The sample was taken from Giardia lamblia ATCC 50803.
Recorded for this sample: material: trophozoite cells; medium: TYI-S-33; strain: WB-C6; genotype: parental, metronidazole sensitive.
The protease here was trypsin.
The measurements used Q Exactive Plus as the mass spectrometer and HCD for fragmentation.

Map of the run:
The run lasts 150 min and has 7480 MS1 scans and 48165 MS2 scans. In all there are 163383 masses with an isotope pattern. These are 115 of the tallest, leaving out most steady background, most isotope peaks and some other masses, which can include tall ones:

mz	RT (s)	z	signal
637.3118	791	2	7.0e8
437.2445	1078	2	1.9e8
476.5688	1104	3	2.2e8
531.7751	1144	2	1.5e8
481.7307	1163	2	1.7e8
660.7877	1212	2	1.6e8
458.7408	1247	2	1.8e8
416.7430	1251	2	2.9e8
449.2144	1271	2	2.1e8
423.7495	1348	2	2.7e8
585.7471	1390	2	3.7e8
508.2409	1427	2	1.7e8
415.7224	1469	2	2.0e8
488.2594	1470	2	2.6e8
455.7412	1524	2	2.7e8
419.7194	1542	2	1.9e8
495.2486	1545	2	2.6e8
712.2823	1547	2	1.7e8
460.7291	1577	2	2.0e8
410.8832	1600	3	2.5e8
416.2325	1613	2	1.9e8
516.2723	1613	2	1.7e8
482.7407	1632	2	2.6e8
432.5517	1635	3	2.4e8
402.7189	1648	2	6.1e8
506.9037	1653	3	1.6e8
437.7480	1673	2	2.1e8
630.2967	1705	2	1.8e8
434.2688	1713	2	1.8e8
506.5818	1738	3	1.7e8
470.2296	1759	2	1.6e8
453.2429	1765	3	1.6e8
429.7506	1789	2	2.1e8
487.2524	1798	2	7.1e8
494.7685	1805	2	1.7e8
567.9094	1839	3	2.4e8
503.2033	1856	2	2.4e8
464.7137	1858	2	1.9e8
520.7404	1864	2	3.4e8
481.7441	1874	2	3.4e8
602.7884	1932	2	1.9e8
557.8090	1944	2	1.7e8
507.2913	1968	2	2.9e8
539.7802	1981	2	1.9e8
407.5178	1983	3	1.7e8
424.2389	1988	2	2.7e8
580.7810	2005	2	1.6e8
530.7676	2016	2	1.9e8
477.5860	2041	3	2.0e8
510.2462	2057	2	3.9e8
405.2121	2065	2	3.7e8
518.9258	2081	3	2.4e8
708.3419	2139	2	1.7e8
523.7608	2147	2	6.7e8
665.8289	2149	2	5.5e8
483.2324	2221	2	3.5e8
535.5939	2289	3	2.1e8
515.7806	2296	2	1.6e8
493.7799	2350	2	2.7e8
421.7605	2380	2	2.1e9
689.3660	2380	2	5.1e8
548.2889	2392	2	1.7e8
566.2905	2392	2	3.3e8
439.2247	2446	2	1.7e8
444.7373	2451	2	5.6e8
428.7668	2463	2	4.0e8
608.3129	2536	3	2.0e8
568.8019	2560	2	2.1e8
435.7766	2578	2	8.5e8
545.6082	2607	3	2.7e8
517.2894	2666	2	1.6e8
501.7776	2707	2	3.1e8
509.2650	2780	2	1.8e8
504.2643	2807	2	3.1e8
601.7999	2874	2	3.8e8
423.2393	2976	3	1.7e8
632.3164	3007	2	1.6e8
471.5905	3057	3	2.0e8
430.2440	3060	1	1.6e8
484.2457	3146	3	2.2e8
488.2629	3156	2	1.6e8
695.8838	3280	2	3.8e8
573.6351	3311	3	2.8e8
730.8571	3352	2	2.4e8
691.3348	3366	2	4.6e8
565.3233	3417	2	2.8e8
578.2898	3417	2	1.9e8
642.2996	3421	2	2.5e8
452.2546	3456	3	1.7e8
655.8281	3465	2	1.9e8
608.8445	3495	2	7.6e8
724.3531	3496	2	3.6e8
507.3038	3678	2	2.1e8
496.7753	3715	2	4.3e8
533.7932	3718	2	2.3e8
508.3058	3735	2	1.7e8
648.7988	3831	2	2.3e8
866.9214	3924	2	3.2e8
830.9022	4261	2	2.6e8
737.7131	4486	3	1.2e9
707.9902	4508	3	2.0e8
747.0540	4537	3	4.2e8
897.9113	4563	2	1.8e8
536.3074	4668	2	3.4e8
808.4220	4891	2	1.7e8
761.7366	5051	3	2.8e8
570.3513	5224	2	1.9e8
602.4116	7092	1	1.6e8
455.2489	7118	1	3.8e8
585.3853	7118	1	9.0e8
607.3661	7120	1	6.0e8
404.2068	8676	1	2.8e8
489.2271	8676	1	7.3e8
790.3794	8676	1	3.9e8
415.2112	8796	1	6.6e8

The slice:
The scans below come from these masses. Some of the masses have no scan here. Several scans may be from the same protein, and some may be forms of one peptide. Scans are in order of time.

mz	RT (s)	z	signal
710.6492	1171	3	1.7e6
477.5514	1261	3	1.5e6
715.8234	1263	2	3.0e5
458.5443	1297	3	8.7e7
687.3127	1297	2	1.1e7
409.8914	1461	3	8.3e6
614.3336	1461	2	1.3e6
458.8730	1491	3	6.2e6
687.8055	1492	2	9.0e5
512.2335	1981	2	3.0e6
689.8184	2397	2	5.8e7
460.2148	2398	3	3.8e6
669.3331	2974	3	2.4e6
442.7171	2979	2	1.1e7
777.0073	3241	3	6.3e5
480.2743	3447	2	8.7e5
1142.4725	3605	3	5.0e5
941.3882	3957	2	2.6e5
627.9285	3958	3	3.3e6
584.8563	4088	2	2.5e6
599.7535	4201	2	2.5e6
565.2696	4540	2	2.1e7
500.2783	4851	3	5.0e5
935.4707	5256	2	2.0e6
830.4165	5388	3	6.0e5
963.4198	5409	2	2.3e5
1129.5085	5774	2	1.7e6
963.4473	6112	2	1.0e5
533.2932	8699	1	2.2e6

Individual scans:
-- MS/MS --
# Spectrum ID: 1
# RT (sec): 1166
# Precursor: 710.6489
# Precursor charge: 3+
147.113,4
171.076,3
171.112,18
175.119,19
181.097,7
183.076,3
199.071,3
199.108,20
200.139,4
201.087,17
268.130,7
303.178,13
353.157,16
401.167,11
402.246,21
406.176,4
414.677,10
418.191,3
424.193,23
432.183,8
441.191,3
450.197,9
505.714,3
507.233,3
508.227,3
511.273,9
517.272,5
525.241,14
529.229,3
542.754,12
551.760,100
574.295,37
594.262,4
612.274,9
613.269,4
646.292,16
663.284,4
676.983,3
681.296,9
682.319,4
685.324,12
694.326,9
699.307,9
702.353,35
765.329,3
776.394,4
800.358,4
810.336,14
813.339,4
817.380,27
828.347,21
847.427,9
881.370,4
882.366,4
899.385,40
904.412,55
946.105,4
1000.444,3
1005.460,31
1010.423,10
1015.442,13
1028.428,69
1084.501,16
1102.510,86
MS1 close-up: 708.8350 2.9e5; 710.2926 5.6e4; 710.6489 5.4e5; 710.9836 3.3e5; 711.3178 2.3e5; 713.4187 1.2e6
Candidate: TNHATSSEAEPTSDQGDVQR
How sure: 99%
Peaks accounted for: 175.119 y1, 303.178 y2, 402.246 y3, 517.272 y4, 574.295 y5, 702.353 y6, 817.380 y7, 904.412 y8, 1005.460 y9, 1102.510 y10, 551.760 y10 2+, 353.157 b3, 424.193 b4, 525.241 b5, 612.274 b6, 699.307 b7, 828.347 b8, 414.677 b8 2+, 899.385 b9, 450.197 b9 2+, 1028.428 b10, 685.324 y6-NH3, 800.358 y7-NH3, 1084.501 y10-H2O, 542.754 y10-H2O 2+, 199.071 b2-NH3, 507.233 b5-H2O, 594.262 b6-H2O, 681.296 b7-H2O, 810.336 b8-H2O, 881.370 b9-H2O, 882.366 b9-NH3, 441.191 b9-H2O 2+, 1010.423 b10-H2O, 505.714 b10-H2O 2+, 171.112 int(PT-CO), 181.097 int(PT-H2O), 183.076 int(EA-H2O), 199.108 int(PT), 201.087 int(EA), 401.167 int(PTSD), 529.229 int(PTSDQ)

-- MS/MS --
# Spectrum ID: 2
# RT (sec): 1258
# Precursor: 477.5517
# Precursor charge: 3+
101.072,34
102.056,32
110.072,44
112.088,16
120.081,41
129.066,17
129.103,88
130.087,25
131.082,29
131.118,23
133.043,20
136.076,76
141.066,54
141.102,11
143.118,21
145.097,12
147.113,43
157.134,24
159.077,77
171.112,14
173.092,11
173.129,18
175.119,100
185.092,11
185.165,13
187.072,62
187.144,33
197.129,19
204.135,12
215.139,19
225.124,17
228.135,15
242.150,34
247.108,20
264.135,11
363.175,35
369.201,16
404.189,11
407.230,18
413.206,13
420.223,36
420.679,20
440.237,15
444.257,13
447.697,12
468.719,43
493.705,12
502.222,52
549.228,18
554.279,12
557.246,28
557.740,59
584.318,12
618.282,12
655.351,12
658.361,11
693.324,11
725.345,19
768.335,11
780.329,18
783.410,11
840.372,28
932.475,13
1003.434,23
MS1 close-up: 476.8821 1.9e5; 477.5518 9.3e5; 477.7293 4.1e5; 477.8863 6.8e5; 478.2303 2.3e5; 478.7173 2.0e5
Candidate: GELQYDGNNAH(cam)R
How sure: 90%
Peaks accounted for: 175.119 y1, 369.201 y2, 440.237 y3, 554.279 y4, 725.345 y6, 363.175 y6 2+, 840.372 y7, 1003.434 y8, 502.222 y8 2+, 187.072 b2, 493.705 y8-NH3 2+, 557.246 y9-H2O 2+, 557.740 y9-NH3 2+, 159.077 a2, 101.072 imm. Q, 102.056 imm. E, 110.072 imm. H, 112.088 imm. R-NH3, 136.076 imm. Y

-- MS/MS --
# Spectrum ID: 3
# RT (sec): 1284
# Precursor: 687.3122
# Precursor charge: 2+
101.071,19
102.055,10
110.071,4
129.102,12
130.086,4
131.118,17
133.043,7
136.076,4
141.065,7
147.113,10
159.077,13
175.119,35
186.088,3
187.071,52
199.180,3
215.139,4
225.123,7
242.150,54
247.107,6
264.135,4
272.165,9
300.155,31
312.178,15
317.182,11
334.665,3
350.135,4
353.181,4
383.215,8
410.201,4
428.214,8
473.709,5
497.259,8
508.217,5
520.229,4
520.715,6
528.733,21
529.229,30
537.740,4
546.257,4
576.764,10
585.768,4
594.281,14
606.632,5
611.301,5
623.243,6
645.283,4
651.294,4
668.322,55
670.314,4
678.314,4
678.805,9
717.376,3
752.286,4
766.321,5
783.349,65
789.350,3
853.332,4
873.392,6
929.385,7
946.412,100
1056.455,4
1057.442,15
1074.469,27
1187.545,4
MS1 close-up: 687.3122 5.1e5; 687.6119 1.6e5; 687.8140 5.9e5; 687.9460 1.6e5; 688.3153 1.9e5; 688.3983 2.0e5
Compared with scan 2, this peptide measures about 57.02 Da lighter. The peaks in common include scan 2's b2 and y1. Moved by the same mass, divided by the ion's charge: scan 2's y2 to 312.178, y3 to 383.215, y4 to 497.259, y6 to 668.322, y6 2+ to 334.665.
Candidate: GELQYDGNNAHR
How sure: 99%
Peaks accounted for: 175.119 y1, 312.178 y2, 383.215 y3, 497.259 y4, 611.301 y5, 668.322 y6, 334.665 y6 2+, 783.349 y7, 946.412 y8, 473.709 y8 2+, 1074.469 y9, 537.740 y9 2+, 1187.545 y10, 594.281 y10 2+, 187.071 b2, 300.155 b3, 428.214 b4, 651.294 y6-NH3, 766.321 y7-NH3, 929.385 y8-NH3, 1056.455 y9-H2O, 1057.442 y9-NH3, 528.733 y9-H2O 2+, 529.229 y9-NH3 2+, 585.768 y10-NH3 2+, 410.201 b4-H2O, 159.077 a2, 678.314 precursor-H2O 2+, 678.805 precursor-NH3 2+, 186.088 int(NA), 242.150 int(LQ), 101.071 imm. Q, 102.055 imm. E, 110.071 imm. H, 136.076 imm. Y

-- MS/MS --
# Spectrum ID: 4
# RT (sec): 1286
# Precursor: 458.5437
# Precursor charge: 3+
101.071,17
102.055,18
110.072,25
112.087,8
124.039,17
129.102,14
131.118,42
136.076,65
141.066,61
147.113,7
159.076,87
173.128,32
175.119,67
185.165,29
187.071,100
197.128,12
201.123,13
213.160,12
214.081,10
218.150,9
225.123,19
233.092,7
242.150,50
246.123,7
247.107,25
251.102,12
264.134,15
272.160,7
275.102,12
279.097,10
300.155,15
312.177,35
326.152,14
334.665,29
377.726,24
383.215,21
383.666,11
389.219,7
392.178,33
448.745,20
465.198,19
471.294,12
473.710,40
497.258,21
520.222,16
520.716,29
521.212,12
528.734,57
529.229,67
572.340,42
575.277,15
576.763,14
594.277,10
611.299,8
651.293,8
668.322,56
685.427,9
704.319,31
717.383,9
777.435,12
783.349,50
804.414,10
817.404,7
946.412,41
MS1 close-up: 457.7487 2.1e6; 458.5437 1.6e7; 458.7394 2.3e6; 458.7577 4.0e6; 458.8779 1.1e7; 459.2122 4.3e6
Same neutral mass as scan 3, at another charge and at about the same time. Recurring here: scan 3's y4, y5, y6, y6 2+, y7, y8, y8 2+ and y10 2+.
Candidate: GELQYDGNNAHR
How sure: 99%
Peaks accounted for: 175.119 y1, 312.177 y2, 383.215 y3, 497.258 y4, 611.299 y5, 668.322 y6, 334.665 y6 2+, 783.349 y7, 392.178 y7 2+, 946.412 y8, 473.710 y8 2+, 594.277 y10 2+, 187.071 b2, 300.155 b3, 651.293 y6-NH3, 326.152 y6-NH3 2+, 383.666 y7-NH3 2+, 465.198 y8-NH3 2+, 528.734 y9-H2O 2+, 529.229 y9-NH3 2+, 159.076 a2, 272.160 a3, 242.150 int(LQ), 251.102 int(YD-CO), 279.097 int(YD), 101.071 imm. Q, 102.055 imm. E, 110.072 imm. H, 112.087 imm. R-NH3, 136.076 imm. Y

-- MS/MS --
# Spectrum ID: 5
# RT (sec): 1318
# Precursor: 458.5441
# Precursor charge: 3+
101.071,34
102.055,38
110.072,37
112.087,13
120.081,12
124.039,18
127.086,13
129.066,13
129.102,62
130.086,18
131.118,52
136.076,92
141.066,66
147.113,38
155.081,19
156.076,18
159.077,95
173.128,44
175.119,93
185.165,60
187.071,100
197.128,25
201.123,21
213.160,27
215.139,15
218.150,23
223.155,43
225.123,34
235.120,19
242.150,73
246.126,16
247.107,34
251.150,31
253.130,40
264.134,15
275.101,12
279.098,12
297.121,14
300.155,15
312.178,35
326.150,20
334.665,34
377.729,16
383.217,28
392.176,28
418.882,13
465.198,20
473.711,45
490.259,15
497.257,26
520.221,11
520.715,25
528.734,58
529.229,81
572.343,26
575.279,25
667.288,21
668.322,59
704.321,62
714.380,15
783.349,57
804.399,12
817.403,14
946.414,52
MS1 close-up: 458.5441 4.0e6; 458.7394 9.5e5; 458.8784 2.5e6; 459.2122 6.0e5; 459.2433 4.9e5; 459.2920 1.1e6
The same neutral mass as scan 3, at another charge. The peaks in common include that scan's y2, y3, y4, y6, y6 2+, y7, y8 and y8 2+.
Candidate: GELQYDGNNAHR
How sure: 99%
Peaks accounted for: 175.119 y1, 312.178 y2, 383.217 y3, 497.257 y4, 668.322 y6, 334.665 y6 2+, 783.349 y7, 392.176 y7 2+, 946.414 y8, 473.711 y8 2+, 187.071 b2, 300.155 b3, 326.150 y6-NH3 2+, 465.198 y8-NH3 2+, 528.734 y9-H2O 2+, 529.229 y9-NH3 2+, 159.077 a2, 242.150 int(LQ), 279.098 int(YD), 101.071 imm. Q, 102.055 imm. E, 110.072 imm. H, 112.087 imm. R-NH3, 136.076 imm. Y

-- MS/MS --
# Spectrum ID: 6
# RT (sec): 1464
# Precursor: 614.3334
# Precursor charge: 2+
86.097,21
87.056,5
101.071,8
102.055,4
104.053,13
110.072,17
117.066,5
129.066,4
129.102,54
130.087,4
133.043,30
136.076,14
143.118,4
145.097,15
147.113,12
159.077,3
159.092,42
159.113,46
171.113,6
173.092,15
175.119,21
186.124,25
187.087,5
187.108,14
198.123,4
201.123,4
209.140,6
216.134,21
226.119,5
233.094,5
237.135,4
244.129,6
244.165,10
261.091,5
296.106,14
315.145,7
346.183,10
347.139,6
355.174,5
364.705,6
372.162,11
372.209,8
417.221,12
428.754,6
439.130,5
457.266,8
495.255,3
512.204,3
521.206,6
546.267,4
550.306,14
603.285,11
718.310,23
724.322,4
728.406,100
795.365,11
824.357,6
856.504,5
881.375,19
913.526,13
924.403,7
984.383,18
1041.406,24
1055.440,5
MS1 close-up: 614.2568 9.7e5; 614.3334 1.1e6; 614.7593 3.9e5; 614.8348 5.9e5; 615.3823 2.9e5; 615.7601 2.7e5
Candidate: GAWGKPQGTVAR
How sure: 90%
Peaks accounted for: 175.119 y1, 728.406 y7, 364.705 y7 2+, 856.504 y8, 428.754 y8 2+, 913.526 y9, 457.266 y9 2+, 550.306 y10 2+, 129.066 b2, 315.145 b3, 101.071 a2, 159.092 imm. W

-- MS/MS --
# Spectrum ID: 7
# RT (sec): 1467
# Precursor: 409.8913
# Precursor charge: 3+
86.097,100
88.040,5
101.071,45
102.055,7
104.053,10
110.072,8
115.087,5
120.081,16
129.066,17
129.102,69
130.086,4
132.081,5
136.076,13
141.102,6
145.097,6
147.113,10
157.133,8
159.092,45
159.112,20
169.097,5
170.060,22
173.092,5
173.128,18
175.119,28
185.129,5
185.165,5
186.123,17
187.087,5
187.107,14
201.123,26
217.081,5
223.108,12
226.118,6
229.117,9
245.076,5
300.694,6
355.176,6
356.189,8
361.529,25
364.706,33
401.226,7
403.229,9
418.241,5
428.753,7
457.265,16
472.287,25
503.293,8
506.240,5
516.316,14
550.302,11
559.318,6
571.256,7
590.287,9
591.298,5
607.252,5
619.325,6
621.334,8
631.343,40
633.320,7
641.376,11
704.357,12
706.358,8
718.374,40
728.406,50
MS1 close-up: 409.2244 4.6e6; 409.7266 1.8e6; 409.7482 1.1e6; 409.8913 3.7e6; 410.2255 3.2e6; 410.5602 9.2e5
The same neutral mass as scan 6, at another charge and at about the same time. Recurring here: that scan's b2, y1, y7, y7 2+, y8 2+, y9 2+ and y10 2+.
Candidate: GAWGKPQGTVAR
How sure: 99%
Peaks accounted for: 175.119 y1, 503.293 y5, 728.406 y7, 364.706 y7 2+, 428.753 y8 2+, 457.265 y9 2+, 550.302 y10 2+, 129.066 b2, 356.189 y7-NH3 2+, 101.071 a2, 159.092 imm. W
Another precursor seems to contribute: VSDLVER, charge 2, m/z 409.22; its peaks: 187.107 b2, 403.229 y3, 516.316 y4, 631.343 y5, 718.374 y6

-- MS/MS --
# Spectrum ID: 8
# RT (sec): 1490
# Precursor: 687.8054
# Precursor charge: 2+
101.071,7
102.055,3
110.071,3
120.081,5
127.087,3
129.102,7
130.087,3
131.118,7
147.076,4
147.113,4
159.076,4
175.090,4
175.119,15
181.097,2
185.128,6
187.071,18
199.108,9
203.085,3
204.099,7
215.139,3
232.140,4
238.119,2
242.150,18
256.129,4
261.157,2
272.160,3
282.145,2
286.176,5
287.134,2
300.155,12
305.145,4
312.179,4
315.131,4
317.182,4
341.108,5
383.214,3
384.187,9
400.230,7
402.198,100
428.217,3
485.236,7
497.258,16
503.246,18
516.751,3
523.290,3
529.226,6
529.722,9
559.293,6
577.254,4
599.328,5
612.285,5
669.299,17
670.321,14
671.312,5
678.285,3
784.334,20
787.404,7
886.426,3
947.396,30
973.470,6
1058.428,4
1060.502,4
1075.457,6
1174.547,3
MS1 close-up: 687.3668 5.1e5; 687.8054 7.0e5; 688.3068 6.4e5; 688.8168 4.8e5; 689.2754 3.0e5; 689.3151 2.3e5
Relative to scan 5, the neutral mass is about 0.99 Da heavier. Recurring here: that scan's b2, b3, y1, y2, y3 and y4. Moved by the same mass: that scan's y7 to 784.334, y8 to 947.396.
Candidate: GELQYDGN(deam)NAHR
How sure: 98%
Peaks accounted for: 175.119 y1, 312.179 y2, 383.214 y3, 497.258 y4, 612.285 y5, 784.334 y7, 947.396 y8, 1075.457 y9, 187.071 b2, 300.155 b3, 428.217 b4, 1058.428 y9-NH3, 529.226 y9-H2O 2+, 529.722 y9-NH3 2+, 282.145 b3-H2O, 159.076 a2, 272.160 a3, 101.071 imm. Q, 102.055 imm. E, 110.071 imm. H

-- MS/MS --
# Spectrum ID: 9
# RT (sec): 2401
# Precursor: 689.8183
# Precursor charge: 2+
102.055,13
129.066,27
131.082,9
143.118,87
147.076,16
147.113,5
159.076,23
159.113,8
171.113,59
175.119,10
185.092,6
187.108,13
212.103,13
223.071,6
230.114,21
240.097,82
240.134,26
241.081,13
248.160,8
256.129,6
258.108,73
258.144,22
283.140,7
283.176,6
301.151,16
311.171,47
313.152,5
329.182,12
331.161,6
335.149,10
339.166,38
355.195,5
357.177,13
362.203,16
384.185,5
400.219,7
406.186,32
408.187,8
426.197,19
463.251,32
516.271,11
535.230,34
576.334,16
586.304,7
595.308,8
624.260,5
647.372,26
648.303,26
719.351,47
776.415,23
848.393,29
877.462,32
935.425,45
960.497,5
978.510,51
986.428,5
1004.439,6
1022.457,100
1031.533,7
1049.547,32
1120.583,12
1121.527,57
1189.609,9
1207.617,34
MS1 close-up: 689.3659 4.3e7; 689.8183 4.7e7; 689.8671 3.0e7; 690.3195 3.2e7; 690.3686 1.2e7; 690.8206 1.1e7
Candidate: EQVSSEALEAC(cam)R
How sure: 99%
Peaks accounted for: 175.119 y1, 335.149 y2, 406.186 y3, 535.230 y4, 719.351 y6, 848.393 y7, 935.425 y8, 1022.457 y9, 1121.527 y10, 258.108 b2, 357.177 b3, 1004.439 y9-H2O, 240.097 b2-H2O, 241.081 b2-NH3, 339.166 b3-H2O, 426.197 b4-H2O, 102.055 a1, 230.114 a2, 329.182 a3, 159.113 int(VS-CO), 187.108 int(VS)
Another precursor seems to contribute: AVSAATTEALTNTK, charge 2, m/z 689.37; its peaks: 147.113 y1, 171.113 b2, 248.160 y2, 258.144 b3, 362.203 y3, 400.219 b5, 463.251 y4, 576.334 y5, 647.372 y6, 776.415 y7, 877.462 y8, 978.510 y9, 1049.547 y10, 1120.583 y11, 1207.617 y12

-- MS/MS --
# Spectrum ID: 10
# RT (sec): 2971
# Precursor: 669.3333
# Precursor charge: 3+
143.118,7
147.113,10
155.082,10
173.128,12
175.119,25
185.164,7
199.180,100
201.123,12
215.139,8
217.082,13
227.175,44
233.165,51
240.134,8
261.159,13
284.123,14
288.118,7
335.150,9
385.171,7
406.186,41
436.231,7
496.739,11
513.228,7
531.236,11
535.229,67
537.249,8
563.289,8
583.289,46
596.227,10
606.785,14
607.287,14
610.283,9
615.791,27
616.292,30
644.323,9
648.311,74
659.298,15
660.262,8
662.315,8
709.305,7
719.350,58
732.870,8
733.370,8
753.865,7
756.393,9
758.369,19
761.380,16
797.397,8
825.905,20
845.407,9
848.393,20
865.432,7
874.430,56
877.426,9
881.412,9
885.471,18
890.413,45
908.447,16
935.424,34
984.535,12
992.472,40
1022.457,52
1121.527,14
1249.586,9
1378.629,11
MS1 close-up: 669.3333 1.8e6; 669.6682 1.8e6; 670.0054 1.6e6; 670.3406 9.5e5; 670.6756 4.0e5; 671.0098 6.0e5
Compared with scan 9, this peptide measures about 627.36 Da heavier. Recurring here: that scan's y2, y3, y4, y6, y7, y8, y9 and y10. Moved by the same mass: scan 9's b2 to 885.471 (b8 here), b3 to 984.535 (b9 here).
Candidate: LLSGEKEQVSSEALEAC(cam)R
How sure: 99%
Peaks accounted for: 175.119 y1, 335.150 y2, 406.186 y3, 535.229 y4, 648.311 y5, 719.350 y6, 848.393 y7, 935.424 y8, 1022.457 y9, 1121.527 y10, 1249.586 y11, 1378.629 y12, 753.865 y13 2+, 890.413 y16 2+, 227.175 b2, 885.471 b8, 984.535 b9, 644.323 b12 2+, 616.292 y11-H2O 2+, 881.412 y16-H2O 2+, 199.180 a2, 173.128 int(LS-CO), 201.123 int(LS), 217.082 int(SE), 288.118 int(SEA)

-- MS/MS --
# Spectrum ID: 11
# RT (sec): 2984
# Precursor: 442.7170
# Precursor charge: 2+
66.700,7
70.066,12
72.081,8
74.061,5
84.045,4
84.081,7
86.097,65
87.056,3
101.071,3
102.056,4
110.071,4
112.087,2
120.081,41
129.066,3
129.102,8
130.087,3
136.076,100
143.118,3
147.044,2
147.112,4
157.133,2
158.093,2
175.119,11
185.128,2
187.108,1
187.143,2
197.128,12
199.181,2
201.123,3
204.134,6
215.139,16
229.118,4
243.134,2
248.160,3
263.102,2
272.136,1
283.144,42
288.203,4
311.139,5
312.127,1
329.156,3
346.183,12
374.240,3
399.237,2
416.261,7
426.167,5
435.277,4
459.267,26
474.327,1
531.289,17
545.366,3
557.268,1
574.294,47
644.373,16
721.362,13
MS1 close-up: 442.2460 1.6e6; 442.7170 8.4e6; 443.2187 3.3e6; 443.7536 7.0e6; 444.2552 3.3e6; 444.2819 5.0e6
Candidate: YFDLGNR
How sure: 99%
Peaks accounted for: 175.119 y1, 346.183 y3, 459.267 y4, 574.294 y5, 721.362 y6, 311.139 b2, 426.167 b3, 158.093 y1-NH3, 272.136 y2-NH3, 329.156 y3-NH3, 557.268 y5-NH3, 283.144 a2, 201.123 int(DL-CO), 229.118 int(DL), 263.102 int(FD), 86.097 imm. L/I, 87.056 imm. N, 112.087 imm. R-NH3, 120.081 imm. F, 136.076 imm. Y

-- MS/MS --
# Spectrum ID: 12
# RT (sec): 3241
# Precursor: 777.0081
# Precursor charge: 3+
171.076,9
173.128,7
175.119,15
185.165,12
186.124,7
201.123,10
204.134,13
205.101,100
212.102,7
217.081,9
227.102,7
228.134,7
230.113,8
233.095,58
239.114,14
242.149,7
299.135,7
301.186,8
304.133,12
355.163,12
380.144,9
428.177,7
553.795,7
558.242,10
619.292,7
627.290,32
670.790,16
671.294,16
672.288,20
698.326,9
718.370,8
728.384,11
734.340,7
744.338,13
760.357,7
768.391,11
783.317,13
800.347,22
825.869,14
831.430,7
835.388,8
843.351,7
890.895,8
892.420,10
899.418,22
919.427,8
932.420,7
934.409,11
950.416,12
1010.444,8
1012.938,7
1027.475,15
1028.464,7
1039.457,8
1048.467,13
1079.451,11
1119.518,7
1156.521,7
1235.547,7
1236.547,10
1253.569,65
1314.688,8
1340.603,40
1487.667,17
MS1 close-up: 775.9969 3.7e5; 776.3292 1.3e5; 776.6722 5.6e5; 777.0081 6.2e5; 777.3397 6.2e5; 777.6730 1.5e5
Candidate: TMAGTSEYFSPEQVQNC(cam)GHGK via the M+1 peak
How sure: 99%
Peaks accounted for: 204.134 y2, 558.242 y5, 672.288 y6, 800.347 y7, 899.418 y8, 1027.475 y9, 1156.521 y10, 1253.569 y11, 627.290 y11 2+, 1340.603 y12, 1487.667 y13, 744.338 y13 2+, 825.869 y14 2+, 1012.938 y18 2+, 1048.467 y19 2+, 233.095 b2, 304.133 b3, 186.124 y2-H2O, 783.317 y7-NH3, 1010.444 y9-NH3, 1235.547 y11-H2O, 1236.547 y11-NH3, 1039.457 y19-H2O 2+, 205.101 a2, 212.102 int(AGT-H2O), 217.081 int(SE), 227.102 int(PE), 228.134 int(QV), 230.113 int(AGT), 355.163 int(PEQ), 380.144 int(SEY)

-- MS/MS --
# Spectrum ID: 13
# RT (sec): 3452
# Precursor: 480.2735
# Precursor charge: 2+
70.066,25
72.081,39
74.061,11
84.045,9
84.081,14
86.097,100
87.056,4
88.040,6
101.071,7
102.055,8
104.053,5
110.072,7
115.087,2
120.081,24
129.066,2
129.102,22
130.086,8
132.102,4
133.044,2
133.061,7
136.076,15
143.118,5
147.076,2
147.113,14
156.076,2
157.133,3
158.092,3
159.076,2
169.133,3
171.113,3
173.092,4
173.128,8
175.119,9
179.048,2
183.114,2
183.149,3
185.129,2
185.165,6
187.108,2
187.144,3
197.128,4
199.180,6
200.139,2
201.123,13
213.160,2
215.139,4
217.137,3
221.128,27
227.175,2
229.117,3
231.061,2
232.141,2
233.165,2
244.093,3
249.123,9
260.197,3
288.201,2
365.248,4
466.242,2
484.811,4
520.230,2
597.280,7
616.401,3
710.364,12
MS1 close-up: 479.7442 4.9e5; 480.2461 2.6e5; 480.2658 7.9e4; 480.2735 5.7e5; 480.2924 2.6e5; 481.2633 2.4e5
Candidate: DDLKDLLK
How sure: 90%
Competing matches: DDIKDLLK, probability 5%
I/L variants: identical fragment masses.
Peaks accounted for, assuming the first: 147.113 y1, 260.197 y2, 616.401 y5, 365.248 y6 2+, 231.061 b2, 129.102 y1-H2O, 130.086 y1-NH3, 88.040 a1, 84.081 imm. K-NH3, 86.097 imm. L/I

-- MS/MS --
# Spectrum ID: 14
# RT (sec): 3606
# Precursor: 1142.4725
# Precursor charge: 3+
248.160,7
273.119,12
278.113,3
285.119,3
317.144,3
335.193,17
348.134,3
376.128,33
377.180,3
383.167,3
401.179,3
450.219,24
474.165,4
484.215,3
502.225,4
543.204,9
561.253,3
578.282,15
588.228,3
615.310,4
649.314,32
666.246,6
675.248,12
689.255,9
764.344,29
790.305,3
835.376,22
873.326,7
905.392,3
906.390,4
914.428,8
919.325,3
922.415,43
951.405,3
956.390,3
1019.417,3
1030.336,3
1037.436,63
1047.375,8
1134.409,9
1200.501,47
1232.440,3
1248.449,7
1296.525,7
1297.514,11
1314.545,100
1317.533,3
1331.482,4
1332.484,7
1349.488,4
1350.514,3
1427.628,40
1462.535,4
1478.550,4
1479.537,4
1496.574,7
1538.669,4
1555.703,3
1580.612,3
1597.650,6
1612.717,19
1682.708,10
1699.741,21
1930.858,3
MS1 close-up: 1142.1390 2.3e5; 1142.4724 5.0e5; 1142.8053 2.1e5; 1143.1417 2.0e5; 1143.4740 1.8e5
Candidate: TNC(cam)PTDNDESNTFTQSGQINYDSADAQDSTK via the M+1 peak
How sure: 99%
Peaks accounted for: 248.160 y2, 335.193 y3, 450.219 y4, 578.282 y5, 649.314 y6, 764.344 y7, 835.376 y8, 922.415 y9, 1037.436 y10, 1200.501 y11, 1314.545 y12, 1427.628 y13, 1555.703 y14, 1612.717 y15, 1699.741 y16, 376.128 b3, 689.255 b6, 1047.375 b9, 1134.409 b10, 1248.449 b11, 1349.488 b12, 1496.574 b13, 561.253 y5-NH3, 905.392 y9-NH3, 1019.417 y10-H2O, 1296.525 y12-H2O, 1297.514 y12-NH3, 1538.669 y14-NH3, 1682.708 y16-NH3, 1030.336 b9-NH3, 1331.482 b12-H2O, 1332.484 b12-NH3, 1478.550 b13-H2O, 1479.537 b13-NH3, 348.134 a3, 273.119 int(QSG), 278.113 int(NY), 317.144 int(TQS), 377.180 int(FTQ), 401.179 int(QSGQ), 474.165 int(C(cam)PTD), 543.204 int(PTDND), 906.390 y9-NH3 iso1

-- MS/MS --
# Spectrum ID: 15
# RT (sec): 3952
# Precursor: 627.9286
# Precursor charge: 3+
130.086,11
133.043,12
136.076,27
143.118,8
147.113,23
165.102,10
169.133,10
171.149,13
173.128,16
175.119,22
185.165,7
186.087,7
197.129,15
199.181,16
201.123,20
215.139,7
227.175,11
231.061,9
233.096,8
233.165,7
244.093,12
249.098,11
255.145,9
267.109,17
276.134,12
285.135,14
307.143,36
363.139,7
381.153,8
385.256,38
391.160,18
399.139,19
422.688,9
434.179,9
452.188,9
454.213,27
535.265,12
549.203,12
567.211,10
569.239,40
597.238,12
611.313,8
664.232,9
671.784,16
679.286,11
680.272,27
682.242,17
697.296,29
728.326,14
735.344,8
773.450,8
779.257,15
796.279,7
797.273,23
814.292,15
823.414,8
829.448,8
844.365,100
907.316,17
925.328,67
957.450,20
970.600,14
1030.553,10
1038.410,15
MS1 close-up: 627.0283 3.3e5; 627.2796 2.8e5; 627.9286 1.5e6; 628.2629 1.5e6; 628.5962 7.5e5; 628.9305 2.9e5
Candidate: EHNADDDQIFQDFC(cam)K
How sure: 99%
Peaks accounted for: 147.113 y1, 307.143 y2, 454.213 y3, 569.239 y4, 697.296 y5, 844.365 y6, 422.688 y6 2+, 957.450 y7, 267.109 b2, 381.153 b3, 452.188 b4, 567.211 b5, 682.242 b6, 797.273 b7, 399.139 b7 2+, 925.328 b8, 1038.410 b9, 130.086 y1-NH3, 679.286 y5-H2O, 680.272 y5-NH3, 249.098 b2-H2O, 363.139 b3-H2O, 434.179 b4-H2O, 549.203 b5-H2O, 664.232 b6-H2O, 779.257 b7-H2O, 907.316 b8-H2O, 186.087 int(NA), 231.061 int(DD), 244.093 int(DQ), 276.134 int(FQ), 391.160 int(FQD), 133.043 imm. C(cam)

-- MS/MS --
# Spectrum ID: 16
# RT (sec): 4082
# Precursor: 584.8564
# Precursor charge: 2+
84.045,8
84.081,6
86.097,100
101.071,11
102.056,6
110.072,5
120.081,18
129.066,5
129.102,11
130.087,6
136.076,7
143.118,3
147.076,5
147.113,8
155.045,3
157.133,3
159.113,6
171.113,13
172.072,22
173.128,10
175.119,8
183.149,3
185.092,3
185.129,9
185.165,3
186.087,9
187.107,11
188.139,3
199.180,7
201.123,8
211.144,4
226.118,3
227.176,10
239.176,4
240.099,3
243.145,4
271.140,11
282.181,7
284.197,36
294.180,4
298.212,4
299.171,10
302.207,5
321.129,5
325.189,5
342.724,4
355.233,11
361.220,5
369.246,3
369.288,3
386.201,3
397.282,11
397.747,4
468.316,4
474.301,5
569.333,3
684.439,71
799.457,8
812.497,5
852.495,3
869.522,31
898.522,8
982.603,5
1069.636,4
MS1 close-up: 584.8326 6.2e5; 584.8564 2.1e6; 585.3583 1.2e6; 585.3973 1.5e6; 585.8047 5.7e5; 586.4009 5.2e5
Candidate: VSIGQPLLSVR
How sure: 99%
Peaks accounted for: 175.119 y1, 361.220 y3, 474.301 y4, 684.439 y6, 342.724 y6 2+, 812.497 y7, 869.522 y8, 982.603 y9, 1069.636 y10, 187.107 b2, 397.747 y7-H2O 2+, 852.495 y8-NH3, 282.181 b3-H2O, 159.113 a2, 143.118 int(IG-CO), 171.113 int(IG), 173.128 int(SI-CO), 183.149 int(PL-CO), 186.087 int(GQ), 199.180 int(LL-CO), 201.123 int(SI), 211.144 int(PL), 226.118 int(QP), 227.176 int(LL), 299.171 int(IGQ), 386.201 int(SIGQ), 84.045 imm. Q-NH3, 86.097 imm. L/I, 101.071 imm. Q

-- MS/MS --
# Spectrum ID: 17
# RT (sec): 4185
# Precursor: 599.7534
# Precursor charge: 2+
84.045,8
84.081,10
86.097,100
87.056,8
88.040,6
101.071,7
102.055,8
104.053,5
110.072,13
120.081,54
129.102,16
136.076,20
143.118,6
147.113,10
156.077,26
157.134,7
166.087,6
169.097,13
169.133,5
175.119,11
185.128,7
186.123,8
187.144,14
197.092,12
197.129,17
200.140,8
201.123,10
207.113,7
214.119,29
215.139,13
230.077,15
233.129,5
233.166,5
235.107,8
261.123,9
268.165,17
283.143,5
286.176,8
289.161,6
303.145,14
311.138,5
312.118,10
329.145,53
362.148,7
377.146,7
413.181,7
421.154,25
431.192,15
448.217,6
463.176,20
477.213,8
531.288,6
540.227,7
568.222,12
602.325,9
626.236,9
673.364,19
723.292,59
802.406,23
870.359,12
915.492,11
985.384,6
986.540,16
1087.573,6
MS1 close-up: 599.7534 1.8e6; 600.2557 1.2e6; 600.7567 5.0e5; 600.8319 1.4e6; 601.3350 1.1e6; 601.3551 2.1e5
Candidate: VNDFPYC(cam)FH
How sure: 99%
Peaks accounted for: 156.077 y1, 303.145 y2, 463.176 y3, 626.236 y4, 723.292 y5, 362.148 y5 2+, 870.359 y6, 985.384 y7, 214.119 b2, 329.145 b3, 197.092 b2-NH3, 311.138 b3-H2O, 312.118 b3-NH3, 186.123 a2, 377.146 int(NDF), 421.154 int(PYC(cam)), 568.222 int(FPYC(cam)), 87.056 imm. N, 88.040 imm. D, 110.072 imm. H, 120.081 imm. F, 136.076 imm. Y

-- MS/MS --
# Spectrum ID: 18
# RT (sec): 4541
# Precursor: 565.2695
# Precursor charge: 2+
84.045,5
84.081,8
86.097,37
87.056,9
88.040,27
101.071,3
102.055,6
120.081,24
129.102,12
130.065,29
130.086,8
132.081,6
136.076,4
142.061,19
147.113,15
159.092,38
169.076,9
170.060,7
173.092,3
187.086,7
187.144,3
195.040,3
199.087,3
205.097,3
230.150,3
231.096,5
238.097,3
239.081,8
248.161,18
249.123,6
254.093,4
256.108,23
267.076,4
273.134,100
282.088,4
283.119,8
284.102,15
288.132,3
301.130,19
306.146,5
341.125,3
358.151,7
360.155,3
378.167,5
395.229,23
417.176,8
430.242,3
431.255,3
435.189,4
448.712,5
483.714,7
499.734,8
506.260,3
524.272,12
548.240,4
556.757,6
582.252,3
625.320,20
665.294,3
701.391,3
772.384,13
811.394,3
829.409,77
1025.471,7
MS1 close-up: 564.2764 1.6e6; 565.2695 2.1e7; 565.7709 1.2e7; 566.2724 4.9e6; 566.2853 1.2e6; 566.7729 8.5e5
Candidate: NWGFTEFTK
How sure: 99%
Peaks accounted for: 147.113 y1, 248.161 y2, 395.229 y3, 524.272 y4, 625.320 y5, 772.384 y6, 829.409 y7, 301.130 b2, 358.151 b3, 129.102 y1-H2O, 130.086 y1-NH3, 230.150 y2-H2O, 506.260 y4-H2O, 811.394 y7-H2O, 499.734 y8-NH3 2+, 283.119 b2-H2O, 284.102 b2-NH3, 341.125 b3-NH3, 87.056 a1, 273.134 a2, 556.757 precursor-NH3 2+, 205.097 int(GF), 231.096 int(TE), 249.123 int(FT), 288.132 int(GFT-H2O), 306.146 int(GFT), 360.155 int(FTE-H2O), 378.167 int(FTE), 435.189 int(GFTE), 84.045 imm. E-H2O, 84.081 imm. K-NH3, 102.055 imm. E, 120.081 imm. F, 159.092 imm. W

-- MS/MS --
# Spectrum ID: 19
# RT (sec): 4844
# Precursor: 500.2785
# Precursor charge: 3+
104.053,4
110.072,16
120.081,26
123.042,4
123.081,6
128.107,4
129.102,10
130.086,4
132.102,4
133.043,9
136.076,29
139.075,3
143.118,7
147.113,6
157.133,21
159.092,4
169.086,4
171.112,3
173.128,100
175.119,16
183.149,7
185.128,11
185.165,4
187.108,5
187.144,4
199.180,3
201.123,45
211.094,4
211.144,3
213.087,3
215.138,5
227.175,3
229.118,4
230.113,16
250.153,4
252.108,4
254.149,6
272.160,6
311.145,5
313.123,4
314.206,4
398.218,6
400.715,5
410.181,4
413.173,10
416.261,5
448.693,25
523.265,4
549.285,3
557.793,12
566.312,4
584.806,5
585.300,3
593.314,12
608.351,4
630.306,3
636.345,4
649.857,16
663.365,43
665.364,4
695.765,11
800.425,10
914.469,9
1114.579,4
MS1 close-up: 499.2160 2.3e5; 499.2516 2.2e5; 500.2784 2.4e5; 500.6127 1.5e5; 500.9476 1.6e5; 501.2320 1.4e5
Candidate: SILASLNHPFLMR
How sure: 99%
Peaks accounted for: 175.119 y1, 566.312 y4, 663.365 y5, 800.425 y6, 400.715 y6 2+, 914.469 y7, 1114.579 y9, 557.793 y9 2+, 593.314 y10 2+, 649.857 y11 2+, 201.123 b2, 314.206 b3, 549.285 y4-NH3, 584.806 y10-NH3 2+, 173.128 a2, 157.133 int(LA-CO), 185.128 int(LA), 199.180 int(IL-CO), 227.175 int(IL), 252.108 int(NH), 254.149 int(LAS-H2O), 272.160 int(LAS), 104.053 imm. M, 110.072 imm. H, 120.081 imm. F

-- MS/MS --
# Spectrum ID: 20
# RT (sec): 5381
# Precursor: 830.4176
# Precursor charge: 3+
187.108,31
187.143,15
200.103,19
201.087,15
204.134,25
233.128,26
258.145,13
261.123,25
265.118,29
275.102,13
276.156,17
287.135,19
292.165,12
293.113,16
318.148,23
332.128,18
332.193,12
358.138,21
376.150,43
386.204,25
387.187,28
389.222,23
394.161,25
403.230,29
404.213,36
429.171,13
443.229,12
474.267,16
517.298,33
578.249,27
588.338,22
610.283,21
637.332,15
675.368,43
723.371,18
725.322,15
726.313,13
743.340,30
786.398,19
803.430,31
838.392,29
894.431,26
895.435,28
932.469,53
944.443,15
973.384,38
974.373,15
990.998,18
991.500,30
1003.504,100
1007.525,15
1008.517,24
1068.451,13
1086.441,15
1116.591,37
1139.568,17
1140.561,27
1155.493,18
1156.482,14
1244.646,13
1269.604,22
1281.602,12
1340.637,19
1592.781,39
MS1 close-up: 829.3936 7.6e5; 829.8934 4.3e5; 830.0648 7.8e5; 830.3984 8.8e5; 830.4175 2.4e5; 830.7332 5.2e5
Candidate: EYTIPYKPTITDNLDLSNFDK via the M+2 peak
How sure: 90%
Peaks accounted for: 610.283 y5, 723.371 y6, 838.392 y7, 1281.602 y11, 1592.781 y14, 990.998 y17 2+, 293.113 b2, 394.161 b3, 275.102 b2-H2O, 376.150 b3-H2O, 265.118 a2, 991.500 y17 2+ iso1

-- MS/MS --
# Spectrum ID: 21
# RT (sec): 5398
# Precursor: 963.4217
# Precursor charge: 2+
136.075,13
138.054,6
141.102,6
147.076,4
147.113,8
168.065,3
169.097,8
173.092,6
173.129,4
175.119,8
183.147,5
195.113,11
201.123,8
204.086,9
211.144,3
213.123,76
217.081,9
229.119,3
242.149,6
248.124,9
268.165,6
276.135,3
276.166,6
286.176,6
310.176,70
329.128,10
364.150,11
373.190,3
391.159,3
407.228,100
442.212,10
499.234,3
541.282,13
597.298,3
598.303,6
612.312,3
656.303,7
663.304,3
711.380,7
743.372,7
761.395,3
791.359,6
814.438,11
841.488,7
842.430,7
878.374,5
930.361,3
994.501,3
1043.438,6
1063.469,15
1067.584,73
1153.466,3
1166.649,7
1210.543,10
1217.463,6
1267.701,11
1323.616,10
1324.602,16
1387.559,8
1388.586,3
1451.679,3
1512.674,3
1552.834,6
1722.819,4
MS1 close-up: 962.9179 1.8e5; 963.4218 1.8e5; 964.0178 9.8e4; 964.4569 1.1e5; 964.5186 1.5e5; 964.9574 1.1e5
Candidate: GLPAC(cam)LVDDDDTDMPPPP via the M+1 peak
How sure: 90%
Peaks accounted for: 213.123 y2, 310.176 y3, 407.228 y4, 268.165 b3, 499.234 b5, 612.312 b6, 711.380 b7, 1387.559 b13, 195.113 y2-H2O, 1153.466 b11-H2O, 329.128 int(PAC(cam)), 373.190 int(C(cam)LV), 442.212 int(LPAC(cam)), 541.282 int(PAC(cam)LV), 656.303 int(PAC(cam)LVD)

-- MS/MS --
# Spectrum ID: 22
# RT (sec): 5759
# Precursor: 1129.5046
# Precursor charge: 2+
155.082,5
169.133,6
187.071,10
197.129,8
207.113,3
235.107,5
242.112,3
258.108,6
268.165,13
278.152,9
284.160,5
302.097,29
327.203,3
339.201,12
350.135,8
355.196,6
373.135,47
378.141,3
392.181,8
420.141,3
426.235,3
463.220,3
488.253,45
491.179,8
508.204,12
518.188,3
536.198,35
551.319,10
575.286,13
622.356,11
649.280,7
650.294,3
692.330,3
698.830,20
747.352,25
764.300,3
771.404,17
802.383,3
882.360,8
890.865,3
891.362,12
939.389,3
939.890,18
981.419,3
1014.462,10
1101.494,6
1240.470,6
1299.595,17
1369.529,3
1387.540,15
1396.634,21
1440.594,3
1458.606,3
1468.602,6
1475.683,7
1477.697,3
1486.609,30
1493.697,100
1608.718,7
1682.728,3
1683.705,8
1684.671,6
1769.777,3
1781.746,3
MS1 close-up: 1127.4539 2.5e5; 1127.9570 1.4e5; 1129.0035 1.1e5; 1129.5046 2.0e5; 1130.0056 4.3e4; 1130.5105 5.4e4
Candidate: DADAYIDPPPTSPDEFTFMK via the M+1 peak
How sure: 99%
Peaks accounted for: 278.152 y2, 802.383 y6, 1014.462 y8, 1101.494 y9, 1299.595 y11, 650.294 y11 2+, 1396.634 y12, 698.830 y12 2+, 1493.697 y13, 747.352 y13 2+, 1608.718 y14, 187.071 b2, 302.097 b3, 373.135 b4, 536.198 b5, 649.280 b6, 764.300 b7, 1475.683 y13-H2O, 518.188 b5-H2O, 508.204 a5, 207.113 int(AY-CO), 235.107 int(AY), 258.108 int(ADA), 350.135 int(DAY), 392.181 int(YID), 463.220 int(DAYI)

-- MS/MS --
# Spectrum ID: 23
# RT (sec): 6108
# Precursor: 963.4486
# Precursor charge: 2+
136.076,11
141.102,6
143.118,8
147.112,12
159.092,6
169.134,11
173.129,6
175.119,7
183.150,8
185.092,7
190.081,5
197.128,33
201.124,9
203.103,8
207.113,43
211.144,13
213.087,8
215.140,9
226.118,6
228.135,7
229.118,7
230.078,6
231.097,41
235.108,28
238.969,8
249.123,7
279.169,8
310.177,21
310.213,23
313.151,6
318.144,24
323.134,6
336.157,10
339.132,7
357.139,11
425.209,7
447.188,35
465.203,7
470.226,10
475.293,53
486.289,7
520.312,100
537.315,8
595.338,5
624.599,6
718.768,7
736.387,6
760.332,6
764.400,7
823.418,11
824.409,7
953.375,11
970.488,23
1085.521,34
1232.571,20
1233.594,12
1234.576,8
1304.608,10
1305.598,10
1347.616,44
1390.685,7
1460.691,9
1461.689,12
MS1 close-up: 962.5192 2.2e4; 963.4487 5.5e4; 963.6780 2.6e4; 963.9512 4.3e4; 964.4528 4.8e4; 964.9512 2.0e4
Candidate: SFTELDFDFSSEPLYK via the M+1 peak
How sure: 99%
Peaks accounted for: 147.112 y1, 310.177 y2, 520.312 y4, 736.387 y6, 823.418 y7, 970.488 y8, 1085.521 y9, 1232.571 y10, 1347.616 y11, 1460.691 y12, 235.108 b2, 336.157 b3, 465.203 b4, 318.144 b3-H2O, 447.188 b4-H2O, 207.113 a2, 183.150 int(PL-CO), 201.124 int(LD-CO), 203.103 int(TE-CO), 211.144 int(PL), 213.087 int(TE-H2O), 229.118 int(LD), 231.097 int(TE), 249.123 int(FT), 136.076 imm. Y, 1461.689 y12 iso1

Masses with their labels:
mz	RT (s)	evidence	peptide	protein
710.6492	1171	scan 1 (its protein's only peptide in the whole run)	TNHATSSEAEPTSDQGDVQR	PQ loop repeat-containing protein (A0A644F0L0) (rests on one peptide)
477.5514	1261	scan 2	GELQYDGNNAH(cam)R	Ribosomal protein L10 (A8BM86)
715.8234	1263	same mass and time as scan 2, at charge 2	GELQYDGNNAH(cam)R	Ribosomal protein L10 (A8BM86)
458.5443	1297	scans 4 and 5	GELQYDGNNAHR	Ribosomal protein L10 (A8BM86)
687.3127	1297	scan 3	GELQYDGNNAHR	Ribosomal protein L10 (A8BM86)
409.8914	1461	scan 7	GAWGKPQGTVAR	Ribosomal protein L10 (A8BM86)
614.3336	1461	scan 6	GAWGKPQGTVAR	Ribosomal protein L10 (A8BM86)
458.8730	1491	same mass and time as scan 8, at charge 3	GELQYDGN(deam)NAHR	Ribosomal protein L10 (A8BM86)
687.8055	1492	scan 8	GELQYDGN(deam)NAHR	Ribosomal protein L10 (A8BM86)
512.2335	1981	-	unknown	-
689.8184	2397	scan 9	EQVSSEALEAC(cam)R	Ribosomal protein L10 (A8BM86)
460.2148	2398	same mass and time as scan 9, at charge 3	EQVSSEALEAC(cam)R	Ribosomal protein L10 (A8BM86)
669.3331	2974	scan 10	LLSGEKEQVSSEALEAC(cam)R	Ribosomal protein L10 (A8BM86)
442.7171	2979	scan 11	YFDLGNR	Ribosomal protein L10 (A8BM86)
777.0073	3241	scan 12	TMAGTSEYFSPEQVQNC(cam)GHGK via the M+1 peak	Kinase, AGC PKA (E2RTR4)
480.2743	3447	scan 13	DDLKDLLK	Kinase, AGC PKA (E2RTR4)
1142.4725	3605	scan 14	TNC(cam)PTDNDESNTFTQSGQINYDSADAQDSTK via the M+1 peak	Kinase, AGC PKA (E2RTR4)
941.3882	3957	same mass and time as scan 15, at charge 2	EHNADDDQIFQDFC(cam)K	Kinase, AGC PKA (E2RTR4)
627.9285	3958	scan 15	EHNADDDQIFQDFC(cam)K	Kinase, AGC PKA (E2RTR4)
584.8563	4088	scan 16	VSIGQPLLSVR	Ribosomal protein L10 (A8BM86)
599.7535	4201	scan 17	VNDFPYC(cam)FH	Ribosomal protein L10 (A8BM86)
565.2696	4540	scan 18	NWGFTEFTK	Ribosomal protein L10 (A8BM86)
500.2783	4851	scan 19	SILASLNHPFLMR	Kinase, AGC PKA (E2RTR4)
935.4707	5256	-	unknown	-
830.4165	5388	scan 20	EYTIPYKPTITDNLDLSNFDK via the M+2 peak	Kinase, AGC PKA (E2RTR4)
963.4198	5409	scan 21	GLPAC(cam)LVDDDDTDMPPPP via the M+1 peak	Kinase, AGC PKA (E2RTR4)
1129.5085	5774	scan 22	DADAYIDPPPTSPDEFTFMK via the M+1 peak	Kinase, AGC PKA (E2RTR4)
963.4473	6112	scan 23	SFTELDFDFSSEPLYK via the M+1 peak	Kinase, AGC PKA (E2RTR4)
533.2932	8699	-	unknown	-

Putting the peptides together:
- Scans 2, 3, 4, 5, 6, 7, 8, 9, 10, 11, 16, 17 and 18: 8 peptides of Ribosomal protein L10 (GL50803_0010428, A8BM86). These scans cover residues 33-39, 43-69, 117-139, 170-178 and 188-199 of its 210 residues.
- Scans 12, 13, 14, 15, 19, 20, 21, 22 and 23: 9 peptides of Kinase, AGC PKA (GL50803_0086444, E2RTR4). These scans cover residues 16-35, 81-93, 188-208, 254-261, 302-338, 340-354 and 366-414 of its 414 residues.